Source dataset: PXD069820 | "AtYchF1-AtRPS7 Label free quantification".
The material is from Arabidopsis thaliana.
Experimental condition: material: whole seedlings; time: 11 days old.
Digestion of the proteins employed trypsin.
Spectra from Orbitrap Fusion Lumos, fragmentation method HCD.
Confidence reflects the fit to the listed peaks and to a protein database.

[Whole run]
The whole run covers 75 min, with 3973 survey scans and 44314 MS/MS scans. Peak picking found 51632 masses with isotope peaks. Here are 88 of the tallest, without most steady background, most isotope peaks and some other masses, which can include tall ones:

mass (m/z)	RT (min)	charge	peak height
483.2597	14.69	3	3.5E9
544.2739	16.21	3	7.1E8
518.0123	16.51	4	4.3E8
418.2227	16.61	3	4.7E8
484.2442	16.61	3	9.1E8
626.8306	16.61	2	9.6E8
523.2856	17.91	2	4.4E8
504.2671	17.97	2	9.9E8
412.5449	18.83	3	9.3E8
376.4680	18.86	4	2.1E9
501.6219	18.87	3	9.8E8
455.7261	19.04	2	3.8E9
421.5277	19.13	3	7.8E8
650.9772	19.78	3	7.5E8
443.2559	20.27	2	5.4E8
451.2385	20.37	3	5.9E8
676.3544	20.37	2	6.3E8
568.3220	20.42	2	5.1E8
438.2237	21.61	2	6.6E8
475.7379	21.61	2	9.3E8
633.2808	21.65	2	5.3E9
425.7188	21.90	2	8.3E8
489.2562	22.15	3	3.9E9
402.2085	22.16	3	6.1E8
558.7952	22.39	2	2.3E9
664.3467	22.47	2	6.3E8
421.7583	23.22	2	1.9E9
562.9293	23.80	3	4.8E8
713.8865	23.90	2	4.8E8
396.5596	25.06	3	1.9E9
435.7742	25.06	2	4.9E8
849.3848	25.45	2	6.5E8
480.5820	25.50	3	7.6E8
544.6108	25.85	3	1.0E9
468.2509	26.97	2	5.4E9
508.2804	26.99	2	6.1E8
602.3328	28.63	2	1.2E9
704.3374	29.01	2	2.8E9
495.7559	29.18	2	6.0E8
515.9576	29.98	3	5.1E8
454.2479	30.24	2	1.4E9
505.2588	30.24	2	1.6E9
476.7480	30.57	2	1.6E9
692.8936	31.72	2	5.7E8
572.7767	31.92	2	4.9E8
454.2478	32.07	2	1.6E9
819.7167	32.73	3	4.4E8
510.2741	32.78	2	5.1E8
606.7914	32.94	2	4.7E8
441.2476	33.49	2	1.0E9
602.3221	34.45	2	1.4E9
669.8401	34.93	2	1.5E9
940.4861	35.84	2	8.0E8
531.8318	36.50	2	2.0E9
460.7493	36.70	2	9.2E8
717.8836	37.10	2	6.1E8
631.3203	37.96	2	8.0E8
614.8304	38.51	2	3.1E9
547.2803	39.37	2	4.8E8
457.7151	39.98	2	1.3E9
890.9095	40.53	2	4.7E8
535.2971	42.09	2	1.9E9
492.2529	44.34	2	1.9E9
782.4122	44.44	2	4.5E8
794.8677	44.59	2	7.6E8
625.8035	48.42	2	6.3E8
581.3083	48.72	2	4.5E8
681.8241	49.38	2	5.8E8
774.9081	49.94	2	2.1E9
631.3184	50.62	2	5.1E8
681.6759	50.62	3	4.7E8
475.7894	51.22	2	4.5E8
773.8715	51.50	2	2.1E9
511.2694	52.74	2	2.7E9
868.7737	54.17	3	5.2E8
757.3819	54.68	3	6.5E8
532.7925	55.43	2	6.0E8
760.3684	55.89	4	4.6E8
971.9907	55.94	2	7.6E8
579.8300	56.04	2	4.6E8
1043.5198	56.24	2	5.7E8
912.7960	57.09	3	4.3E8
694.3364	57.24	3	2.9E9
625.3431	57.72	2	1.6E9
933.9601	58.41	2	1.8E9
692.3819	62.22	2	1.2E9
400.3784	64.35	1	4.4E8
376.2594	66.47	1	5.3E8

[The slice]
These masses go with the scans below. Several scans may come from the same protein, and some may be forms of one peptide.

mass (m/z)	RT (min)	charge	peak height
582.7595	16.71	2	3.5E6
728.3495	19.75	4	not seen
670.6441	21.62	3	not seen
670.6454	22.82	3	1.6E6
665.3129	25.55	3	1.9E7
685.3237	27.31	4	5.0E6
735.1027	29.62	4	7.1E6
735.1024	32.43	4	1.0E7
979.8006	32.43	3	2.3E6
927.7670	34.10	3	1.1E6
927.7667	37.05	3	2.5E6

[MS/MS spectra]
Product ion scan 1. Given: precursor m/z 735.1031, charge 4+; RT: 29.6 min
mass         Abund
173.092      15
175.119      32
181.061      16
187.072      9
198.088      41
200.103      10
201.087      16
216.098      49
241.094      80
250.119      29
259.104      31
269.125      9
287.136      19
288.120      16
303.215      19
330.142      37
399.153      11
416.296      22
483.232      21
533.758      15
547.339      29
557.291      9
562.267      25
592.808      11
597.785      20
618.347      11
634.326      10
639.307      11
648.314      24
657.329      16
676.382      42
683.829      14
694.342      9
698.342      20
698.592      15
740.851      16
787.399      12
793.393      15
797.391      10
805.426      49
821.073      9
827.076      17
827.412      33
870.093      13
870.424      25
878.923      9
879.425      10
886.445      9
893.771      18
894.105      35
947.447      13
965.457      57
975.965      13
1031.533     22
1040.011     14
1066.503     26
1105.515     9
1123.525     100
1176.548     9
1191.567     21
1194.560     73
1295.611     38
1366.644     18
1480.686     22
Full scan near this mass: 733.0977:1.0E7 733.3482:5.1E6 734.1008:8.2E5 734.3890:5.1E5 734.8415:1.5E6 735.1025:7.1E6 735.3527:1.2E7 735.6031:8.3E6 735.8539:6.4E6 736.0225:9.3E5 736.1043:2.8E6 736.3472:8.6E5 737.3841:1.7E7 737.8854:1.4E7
Best candidate: SQAETGEIK[Carbamyl]GHYLNATAGTC[Carbamidomethyl]EEMIKR
Match probability: 0.30
Alternatives: [Carbamyl]-SQAETGEIKGHYLNATAGTC[Carbamidomethyl]EEMIKR (confidence 0.30); [Carbamyl]-SQAETGEIKGHYLNATAGTC[Carbamidomethyl]EEMLKR (confidence 0.30)
Source protein: Ribulose bisphosphate carboxylase large chain (rbcL, O03042)
Annotated peaks (best match): 175.119 y1; 303.215 y2; 416.296 y3; 547.339 y4; 676.382 y5; 805.426 y6; 965.457 y7; 483.232 y7(2+); 1066.503 y8; 533.758 y8(2+); 1123.525 y9; 562.267 y9(2+); 1194.560 y10; 597.785 y10(2+); 1295.611 y11; 648.314 y11(2+); 1366.644 y12; 683.829 y12(2+); 1480.686 y13; 740.851 y13(2+); 797.391 y14(2+); 878.923 y15(2+); 947.447 y16(2+); 975.965 y17(2+); 216.098 b2; 287.136 b3; 1105.515 y9-H2O; 1176.548 y10-H2O; 639.307 y11-H2O(2+); 198.088 b2-H2O; 269.125 b3-H2O; 399.153 b4-NH3; 173.092 internal-AT; 187.072 internal-GE; 200.103 internal-QA; 201.087 internal-AE; 288.120 internal-ETG; 879.425 y15(2+) M+1

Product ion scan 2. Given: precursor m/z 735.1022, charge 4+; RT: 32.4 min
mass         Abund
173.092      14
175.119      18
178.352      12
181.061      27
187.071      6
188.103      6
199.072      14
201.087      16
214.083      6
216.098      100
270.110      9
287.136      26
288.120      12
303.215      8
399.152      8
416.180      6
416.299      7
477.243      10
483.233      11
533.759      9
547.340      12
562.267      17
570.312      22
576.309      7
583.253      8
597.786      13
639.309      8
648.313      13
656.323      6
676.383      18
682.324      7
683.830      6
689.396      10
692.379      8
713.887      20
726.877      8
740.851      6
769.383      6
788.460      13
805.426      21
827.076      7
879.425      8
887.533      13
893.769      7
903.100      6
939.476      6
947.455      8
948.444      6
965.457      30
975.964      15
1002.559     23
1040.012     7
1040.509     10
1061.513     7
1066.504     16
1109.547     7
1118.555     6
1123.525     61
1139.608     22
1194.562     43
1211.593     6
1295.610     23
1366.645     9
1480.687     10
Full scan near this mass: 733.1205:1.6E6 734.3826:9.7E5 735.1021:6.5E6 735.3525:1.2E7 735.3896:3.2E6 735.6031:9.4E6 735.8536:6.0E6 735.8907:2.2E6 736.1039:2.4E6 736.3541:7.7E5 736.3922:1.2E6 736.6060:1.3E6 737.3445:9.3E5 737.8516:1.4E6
Best candidate: SQAETGEIK[Carbamyl]GHYLNATAGTC[Carbamidomethyl]EEMIKR
Match probability: 0.45
Alternatives: SQAETGEIK[Carbamyl]GHYLNATAGTC[Carbamidomethyl]EEMLKR (confidence 0.45)
Mass alone cannot separate the I and L versions.
Source protein: Ribulose bisphosphate carboxylase large chain (rbcL, O03042)
Annotated peaks (best match): 175.119 y1; 303.215 y2; 416.299 y3; 547.340 y4; 676.383 y5; 805.426 y6; 965.457 y7; 483.233 y7(2+); 1066.504 y8; 533.759 y8(2+); 1123.525 y9; 562.267 y9(2+); 1194.562 y10; 597.786 y10(2+); 1295.610 y11; 648.313 y11(2+); 1366.645 y12; 683.830 y12(2+); 1480.687 y13; 740.851 y13(2+); 947.455 y16(2+); 975.964 y17(2+); 1061.513 y18(2+); 216.098 b2; 287.136 b3; 416.180 b4; 639.309 y11-H2O(2+); 1109.547 y19-NH3(2+); 199.072 b2-NH3; 270.110 b3-NH3; 399.152 b4-NH3; 188.103 a2; 173.092 internal-AT; 187.071 internal-GE; 201.087 internal-AE; 288.120 internal-ETG

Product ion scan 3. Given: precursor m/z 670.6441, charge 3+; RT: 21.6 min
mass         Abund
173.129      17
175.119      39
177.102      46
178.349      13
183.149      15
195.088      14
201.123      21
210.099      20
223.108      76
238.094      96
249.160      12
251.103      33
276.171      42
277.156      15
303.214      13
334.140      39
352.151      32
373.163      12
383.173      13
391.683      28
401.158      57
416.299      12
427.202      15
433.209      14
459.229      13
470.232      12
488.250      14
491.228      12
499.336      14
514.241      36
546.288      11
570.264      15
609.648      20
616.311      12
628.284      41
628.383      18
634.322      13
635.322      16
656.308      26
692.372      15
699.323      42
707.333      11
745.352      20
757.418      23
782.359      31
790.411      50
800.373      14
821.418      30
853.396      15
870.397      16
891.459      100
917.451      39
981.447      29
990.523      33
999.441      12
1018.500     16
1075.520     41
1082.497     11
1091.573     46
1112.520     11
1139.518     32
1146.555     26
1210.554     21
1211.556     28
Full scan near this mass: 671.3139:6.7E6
Best candidate: [Carbamyl]-GHYLNATAGTC[Carbamidomethyl]EEM[Oxidation]IKR
Match probability: 0.45
Alternatives: [Carbamyl]-GHYLNATAGTC[Carbamidomethyl]EEM[Oxidation]LKR (confidence 0.45)
Mass alone cannot separate the I and L versions.
Source protein: Ribulose bisphosphate carboxylase large chain (rbcL, O03042) (or a close relative)
Annotated peaks (best match): 175.119 y1; 303.214 y2; 416.299 y3; 692.372 y5; 821.418 y6; 981.447 y7; 491.228 y7(2+); 1082.497 y8; 1139.518 y9; 570.264 y9(2+); 1210.554 y10; 656.308 y11(2+); 238.094 b2; 401.158 b3; 514.241 b4; 628.284 b5; 699.323 b6; 800.373 b7; 499.336 y4-CH4SO; 628.383 y5-CH4SO; 757.418 y6-CH4SO; 917.451 y7-CH4SO; 459.229 y7-CH4SO(2+); 1018.500 y8-CH4SO; 1075.520 y9-CH4SO; 1146.555 y10-CH4SO; 782.359 b7-H2O; 391.683 b7-H2O(2+); 853.396 b8-H2O; 427.202 b8-H2O(2+); 210.099 a2; 373.163 a3; 1211.556 y10 M+1

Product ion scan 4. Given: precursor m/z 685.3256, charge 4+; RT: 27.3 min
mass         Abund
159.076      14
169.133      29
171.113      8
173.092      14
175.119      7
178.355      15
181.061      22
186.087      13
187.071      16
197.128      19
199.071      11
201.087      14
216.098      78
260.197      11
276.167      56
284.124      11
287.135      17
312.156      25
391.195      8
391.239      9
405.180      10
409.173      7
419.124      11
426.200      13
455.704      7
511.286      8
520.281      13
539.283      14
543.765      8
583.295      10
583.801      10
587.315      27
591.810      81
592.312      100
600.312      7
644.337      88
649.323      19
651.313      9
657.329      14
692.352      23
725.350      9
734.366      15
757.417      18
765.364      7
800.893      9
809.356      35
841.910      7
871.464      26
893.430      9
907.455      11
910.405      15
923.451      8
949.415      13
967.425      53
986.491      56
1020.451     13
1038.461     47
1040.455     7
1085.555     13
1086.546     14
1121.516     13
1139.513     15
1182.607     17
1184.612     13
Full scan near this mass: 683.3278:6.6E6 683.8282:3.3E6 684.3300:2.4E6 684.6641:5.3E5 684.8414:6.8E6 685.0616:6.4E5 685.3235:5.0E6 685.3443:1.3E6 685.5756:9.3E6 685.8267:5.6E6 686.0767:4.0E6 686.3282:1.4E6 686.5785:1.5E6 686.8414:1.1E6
Best candidate: SQAETGEIKGHYLNATAGTC[Carbamidomethyl]EEMIK
Match probability: 0.50
Alternatives: SQAETGEIKGHYLNATAGTC[Carbamidomethyl]EEMLK (confidence 0.50)
Mass alone cannot separate the I and L versions.
Source protein: Ribulose bisphosphate carboxylase large chain (rbcL, O03042)
Annotated peaks (best match): 260.197 y2; 391.239 y3; 520.281 y4; 649.323 y5; 809.356 y6; 405.180 y6(2+); 910.405 y7; 455.704 y7(2+); 967.425 y8; 1038.461 y9; 1139.513 y10; 216.098 b2; 287.135 b3; 651.313 b12(2+); 949.415 y8-H2O; 1020.451 y9-H2O; 199.071 b2-NH3; 1121.516 b11-NH3; 841.910 b16-H2O(2+); 419.124 internal-C[Carbamidomethyl]EE

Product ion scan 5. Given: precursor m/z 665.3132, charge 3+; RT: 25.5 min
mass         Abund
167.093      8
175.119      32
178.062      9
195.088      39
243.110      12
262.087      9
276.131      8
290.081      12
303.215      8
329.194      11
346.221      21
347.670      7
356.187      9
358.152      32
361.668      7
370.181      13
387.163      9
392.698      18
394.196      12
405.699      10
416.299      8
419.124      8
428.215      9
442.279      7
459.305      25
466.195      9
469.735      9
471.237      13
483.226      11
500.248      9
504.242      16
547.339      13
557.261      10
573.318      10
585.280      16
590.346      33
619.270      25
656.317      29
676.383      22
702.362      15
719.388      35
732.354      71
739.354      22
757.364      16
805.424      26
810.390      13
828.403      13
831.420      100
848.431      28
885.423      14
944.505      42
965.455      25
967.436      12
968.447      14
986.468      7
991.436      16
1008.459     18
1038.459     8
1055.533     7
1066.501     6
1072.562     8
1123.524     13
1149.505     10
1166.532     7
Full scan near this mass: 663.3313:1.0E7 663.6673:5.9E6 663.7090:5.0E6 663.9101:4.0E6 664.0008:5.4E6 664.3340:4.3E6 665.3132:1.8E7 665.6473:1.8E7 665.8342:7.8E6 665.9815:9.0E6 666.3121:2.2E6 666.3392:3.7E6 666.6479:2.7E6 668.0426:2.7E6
Best candidate: GHYLNATAGTC[Carbamidomethyl]EEMIK[Carbamyl]R
Match probability: 0.45
Alternatives: GHYLNATAGTC[Carbamidomethyl]EEMLK[Carbamyl]R (confidence 0.45)
Mass alone cannot separate the I and L versions.
Source protein: Ribulose bisphosphate carboxylase large chain (rbcL, O03042) (or a close relative)
Annotated peaks (best match): 175.119 y1; 346.221 y2; 459.305 y3; 590.346 y4; 719.388 y5; 848.431 y6; 1008.459 y7; 1166.532 y9; 195.088 b2; 358.152 b3; 471.237 b4; 585.280 b5; 656.317 b6; 757.364 b7; 828.403 b8; 885.423 b9; 986.468 b10; 329.194 y2-NH3; 442.279 y3-NH3; 573.318 y4-NH3; 702.362 y5-NH3; 991.436 y7-NH3; 1149.505 y9-NH3; 739.354 b7-H2O; 370.181 b7-H2O(2+); 810.390 b8-H2O; 405.699 b8-H2O(2+); 167.093 a2; 262.087 internal-TC[Carbamidomethyl]; 290.081 internal-C[Carbamidomethyl]E; 419.124 internal-C[Carbamidomethyl]EE

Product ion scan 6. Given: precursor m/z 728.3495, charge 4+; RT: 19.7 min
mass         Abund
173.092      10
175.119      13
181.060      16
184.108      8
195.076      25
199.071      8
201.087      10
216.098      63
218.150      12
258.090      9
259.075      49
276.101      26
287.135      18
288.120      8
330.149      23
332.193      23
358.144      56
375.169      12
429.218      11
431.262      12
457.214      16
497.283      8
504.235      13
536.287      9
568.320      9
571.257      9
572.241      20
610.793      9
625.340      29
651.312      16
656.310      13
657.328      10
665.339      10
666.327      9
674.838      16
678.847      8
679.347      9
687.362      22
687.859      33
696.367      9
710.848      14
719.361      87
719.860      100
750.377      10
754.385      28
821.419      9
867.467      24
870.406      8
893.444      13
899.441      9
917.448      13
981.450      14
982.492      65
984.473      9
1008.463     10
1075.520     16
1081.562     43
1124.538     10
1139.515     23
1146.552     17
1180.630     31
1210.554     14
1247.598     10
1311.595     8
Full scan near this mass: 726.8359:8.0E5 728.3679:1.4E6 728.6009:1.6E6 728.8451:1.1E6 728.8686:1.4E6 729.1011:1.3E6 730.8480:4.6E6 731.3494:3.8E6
Best candidate: SQAETGEIKGHYLNATAGTC[Carbamidomethyl]EEM[Oxidation]IKR
Match probability: 0.45
Alternatives: SQAETGEIKGHYLNATAGTC[Carbamidomethyl]EEM[Oxidation]LKR (confidence 0.45)
Mass alone cannot separate the I and L versions.
Source protein: Ribulose bisphosphate carboxylase large chain (rbcL, O03042)
Annotated peaks (best match): 175.119 y1; 821.419 y6; 981.450 y7; 1139.515 y9; 1210.554 y10; 1311.595 y11; 656.310 y11(2+); 216.098 b2; 287.135 b3; 651.312 b12(2+); 917.448 y7-CH4SO; 1075.520 y9-CH4SO; 1146.552 y10-CH4SO; 1247.598 y11-CH4SO; 199.071 b2-NH3
Probably co-isolated: QM[Oxidation]VVDIEGHVNKA (2+, m/z 728.37): 218.150 y2; 276.101 b2; 332.193 y3; 375.169 b3; 431.262 y4; 568.320 y5; 625.340 y6; 754.385 y7; 867.467 y8; 982.492 y9; 1081.562 y10; 1124.538 b10; 1180.630 y11

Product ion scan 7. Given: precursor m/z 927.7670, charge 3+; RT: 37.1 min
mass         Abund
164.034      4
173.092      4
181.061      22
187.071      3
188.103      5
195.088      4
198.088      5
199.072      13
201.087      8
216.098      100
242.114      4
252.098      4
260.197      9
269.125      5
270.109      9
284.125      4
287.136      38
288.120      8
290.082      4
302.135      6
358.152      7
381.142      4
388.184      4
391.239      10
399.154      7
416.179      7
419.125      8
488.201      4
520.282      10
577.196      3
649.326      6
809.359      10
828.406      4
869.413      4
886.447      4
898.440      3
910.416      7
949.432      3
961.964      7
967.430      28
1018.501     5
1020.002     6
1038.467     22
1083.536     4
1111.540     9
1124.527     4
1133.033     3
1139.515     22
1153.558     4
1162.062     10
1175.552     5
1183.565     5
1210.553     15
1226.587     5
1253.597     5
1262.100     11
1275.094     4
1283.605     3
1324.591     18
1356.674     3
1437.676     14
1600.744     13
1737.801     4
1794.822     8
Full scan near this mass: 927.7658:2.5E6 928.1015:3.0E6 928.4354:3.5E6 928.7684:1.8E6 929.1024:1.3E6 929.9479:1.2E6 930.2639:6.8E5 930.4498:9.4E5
Best candidate: no reliable match

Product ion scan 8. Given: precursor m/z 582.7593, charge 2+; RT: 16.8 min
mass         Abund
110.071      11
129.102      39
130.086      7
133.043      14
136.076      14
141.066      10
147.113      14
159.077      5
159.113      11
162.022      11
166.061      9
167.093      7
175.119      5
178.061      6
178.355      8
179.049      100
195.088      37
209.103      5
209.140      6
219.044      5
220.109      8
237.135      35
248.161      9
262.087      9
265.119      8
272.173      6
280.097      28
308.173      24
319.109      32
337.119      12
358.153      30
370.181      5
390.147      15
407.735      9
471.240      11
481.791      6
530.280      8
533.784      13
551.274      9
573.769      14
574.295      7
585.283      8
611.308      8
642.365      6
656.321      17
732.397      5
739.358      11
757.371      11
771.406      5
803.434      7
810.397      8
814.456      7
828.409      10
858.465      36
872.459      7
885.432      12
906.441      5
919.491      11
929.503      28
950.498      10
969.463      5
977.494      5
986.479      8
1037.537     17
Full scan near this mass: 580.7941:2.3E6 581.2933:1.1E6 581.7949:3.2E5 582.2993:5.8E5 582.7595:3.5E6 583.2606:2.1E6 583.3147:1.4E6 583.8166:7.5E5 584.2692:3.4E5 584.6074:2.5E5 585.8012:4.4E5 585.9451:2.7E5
Best candidate: GHYLNATAGTC[Carbamidomethyl]
Match probability: 0.99
Source protein: Ribulose bisphosphate carboxylase large chain (rbcL, O03042) (or a close relative)
Annotated peaks: 179.049 y1; 280.097 y2; 337.119 y3; 195.088 b2; 358.153 b3; 471.240 b4; 585.283 b5; 656.321 b6; 757.371 b7; 828.409 b8; 885.432 b9; 986.479 b10; 262.087 y2-H2O; 319.109 y3-H2O; 390.147 y4-H2O; 739.358 b7-H2O; 370.181 b7-H2O(2+); 810.397 b8-H2O; 969.463 b10-NH3; 167.093 a2; 573.769 p-H2O(2+); 141.066 internal-GT-H2O; 159.077 internal-GT; 110.071 immonium H; 133.043 immonium C(cam); 136.076 immonium Y

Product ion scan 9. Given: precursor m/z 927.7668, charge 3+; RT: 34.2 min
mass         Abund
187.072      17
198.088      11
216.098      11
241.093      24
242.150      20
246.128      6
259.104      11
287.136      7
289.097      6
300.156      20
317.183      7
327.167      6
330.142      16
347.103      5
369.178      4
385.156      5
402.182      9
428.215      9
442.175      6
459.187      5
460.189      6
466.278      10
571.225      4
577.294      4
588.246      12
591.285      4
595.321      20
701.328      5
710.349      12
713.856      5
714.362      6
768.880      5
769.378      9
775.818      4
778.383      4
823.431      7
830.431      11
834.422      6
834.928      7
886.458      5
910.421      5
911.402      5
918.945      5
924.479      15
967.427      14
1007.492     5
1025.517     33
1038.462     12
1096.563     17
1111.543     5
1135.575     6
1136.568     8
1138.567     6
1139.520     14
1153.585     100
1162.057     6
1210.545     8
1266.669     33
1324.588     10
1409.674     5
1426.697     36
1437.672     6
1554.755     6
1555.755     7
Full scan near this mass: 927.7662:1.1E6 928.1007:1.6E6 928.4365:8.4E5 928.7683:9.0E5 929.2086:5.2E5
Best candidate: [Carbamyl]-SQAETGEIKGHYLNATAGTC[Carbamidomethyl]EEMIK
Match probability: 0.20
Alternatives: [Carbamyl]-SQAETGEIKGHYLNATAGTC[Carbamidomethyl]EEMLK (confidence 0.20)
Mass alone cannot separate the I and L versions.
Source protein: Ribulose bisphosphate carboxylase large chain (rbcL, O03042), if the peptide is right
Annotated peaks (best match): 967.427 y8; 1038.462 y9; 1139.520 y10; 1210.545 y11; 1324.588 y12; 1437.672 y13; 1111.543 y20(2+); 1162.057 y21(2+); 259.104 b2; 330.142 b3; 459.187 b4; 591.285 b11(2+); 241.093 b2-H2O

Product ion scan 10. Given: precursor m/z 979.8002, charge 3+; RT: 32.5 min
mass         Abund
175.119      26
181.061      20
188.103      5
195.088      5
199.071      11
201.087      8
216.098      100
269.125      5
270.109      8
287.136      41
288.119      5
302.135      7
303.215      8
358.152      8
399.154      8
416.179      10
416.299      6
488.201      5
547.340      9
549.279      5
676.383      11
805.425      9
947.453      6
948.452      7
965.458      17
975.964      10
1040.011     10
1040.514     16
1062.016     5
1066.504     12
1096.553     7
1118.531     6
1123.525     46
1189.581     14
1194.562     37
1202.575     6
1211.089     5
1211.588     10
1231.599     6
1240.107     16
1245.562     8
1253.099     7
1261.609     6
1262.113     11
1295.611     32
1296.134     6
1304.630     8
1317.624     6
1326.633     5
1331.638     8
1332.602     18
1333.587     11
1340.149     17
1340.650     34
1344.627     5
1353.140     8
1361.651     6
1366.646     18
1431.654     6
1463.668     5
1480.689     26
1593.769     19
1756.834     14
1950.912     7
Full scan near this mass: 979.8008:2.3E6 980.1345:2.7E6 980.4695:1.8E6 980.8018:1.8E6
Best candidate: no confident match

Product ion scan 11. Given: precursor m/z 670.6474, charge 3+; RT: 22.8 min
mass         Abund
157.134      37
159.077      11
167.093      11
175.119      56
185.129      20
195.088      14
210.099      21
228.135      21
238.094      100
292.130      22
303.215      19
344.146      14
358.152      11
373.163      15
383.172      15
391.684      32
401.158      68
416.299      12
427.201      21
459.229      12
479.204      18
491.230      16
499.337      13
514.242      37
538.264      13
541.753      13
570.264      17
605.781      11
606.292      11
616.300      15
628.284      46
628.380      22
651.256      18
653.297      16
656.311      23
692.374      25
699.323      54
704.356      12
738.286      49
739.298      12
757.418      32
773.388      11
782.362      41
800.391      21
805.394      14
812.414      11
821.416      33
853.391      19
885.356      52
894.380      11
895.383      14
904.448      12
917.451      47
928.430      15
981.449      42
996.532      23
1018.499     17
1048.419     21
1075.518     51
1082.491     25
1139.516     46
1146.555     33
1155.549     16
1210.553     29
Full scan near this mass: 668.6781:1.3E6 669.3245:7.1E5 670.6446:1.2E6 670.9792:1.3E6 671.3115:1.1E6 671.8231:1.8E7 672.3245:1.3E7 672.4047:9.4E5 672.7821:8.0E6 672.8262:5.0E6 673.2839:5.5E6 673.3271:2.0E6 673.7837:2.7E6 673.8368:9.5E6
Best candidate: [Carbamyl]-GHYLNATAGTC[Carbamidomethyl]EEM[Oxidation]IKR
Match probability: 0.45
Alternatives: [Carbamyl]-GHYLNATAGTC[Carbamidomethyl]EEM[Oxidation]LKR (confidence 0.45)
Mass alone cannot separate the I and L versions.
Source protein: Ribulose bisphosphate carboxylase large chain (rbcL, O03042) (or a close relative)
Annotated peaks (best match): 175.119 y1; 303.215 y2; 416.299 y3; 692.374 y5; 821.416 y6; 981.449 y7; 491.230 y7(2+); 1082.491 y8; 541.753 y8(2+); 1139.516 y9; 570.264 y9(2+); 1210.553 y10; 605.781 y10(2+); 656.311 y11(2+); 805.394 y14(2+); 238.094 b2; 401.158 b3; 514.242 b4; 628.284 b5; 699.323 b6; 928.430 b9; 499.337 y4-CH4SO; 628.380 y5-CH4SO; 757.418 y6-CH4SO; 917.451 y7-CH4SO; 459.229 y7-CH4SO(2+); 1018.499 y8-CH4SO; 1075.518 y9-CH4SO; 538.264 y9-CH4SO(2+); 1146.555 y10-CH4SO; 773.388 y14-CH4SO(2+); 782.362 b7-H2O; 391.684 b7-H2O(2+); 853.391 b8-H2O; 427.201 b8-H2O(2+); 210.099 a2; 373.163 a3; 159.077 internal-GT; 228.135 internal-LN

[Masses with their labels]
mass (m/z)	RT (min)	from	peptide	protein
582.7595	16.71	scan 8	GHYLNATAGTC[Carbamidomethyl]	rbcL (or a close relative)
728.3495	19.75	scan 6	SQAETGEIKGHYLNATAGTC[Carbamidomethyl]EEM[Oxidation]IKR (I or L uncertain)	rbcL
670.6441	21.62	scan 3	[Carbamyl]-GHYLNATAGTC[Carbamidomethyl]EEM[Oxidation]IKR (I or L uncertain)	rbcL (or a close relative)
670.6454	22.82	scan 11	[Carbamyl]-GHYLNATAGTC[Carbamidomethyl]EEM[Oxidation]IKR (I or L uncertain)	rbcL (or a close relative)
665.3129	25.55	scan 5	GHYLNATAGTC[Carbamidomethyl]EEMIK[Carbamyl]R (I or L uncertain)	rbcL (or a close relative)
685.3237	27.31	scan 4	SQAETGEIKGHYLNATAGTC[Carbamidomethyl]EEMIK (I or L uncertain)	rbcL
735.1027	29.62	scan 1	SQAETGEIK[Carbamyl]GHYLNATAGTC[Carbamidomethyl]EEMIKR (site uncertain)	rbcL
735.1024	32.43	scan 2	SQAETGEIK[Carbamyl]GHYLNATAGTC[Carbamidomethyl]EEMIKR (I or L uncertain)	rbcL
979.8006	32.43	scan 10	unknown	-
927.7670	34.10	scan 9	[Carbamyl]-SQAETGEIKGHYLNATAGTC[Carbamidomethyl]EEMIK (only a guess)	rbcL, if the peptide is right
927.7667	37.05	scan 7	unknown	-

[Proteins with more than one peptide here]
- Scans 1, 2, 3, 4, 5, 6, 8 and 11: 4 peptides of Ribulose bisphosphate carboxylase large chain (rbcL, O03042). These scans cover residues 228-253 of its 479 residues. 2 of the peptides could also come from a close relative. Scan 9 may belong here too.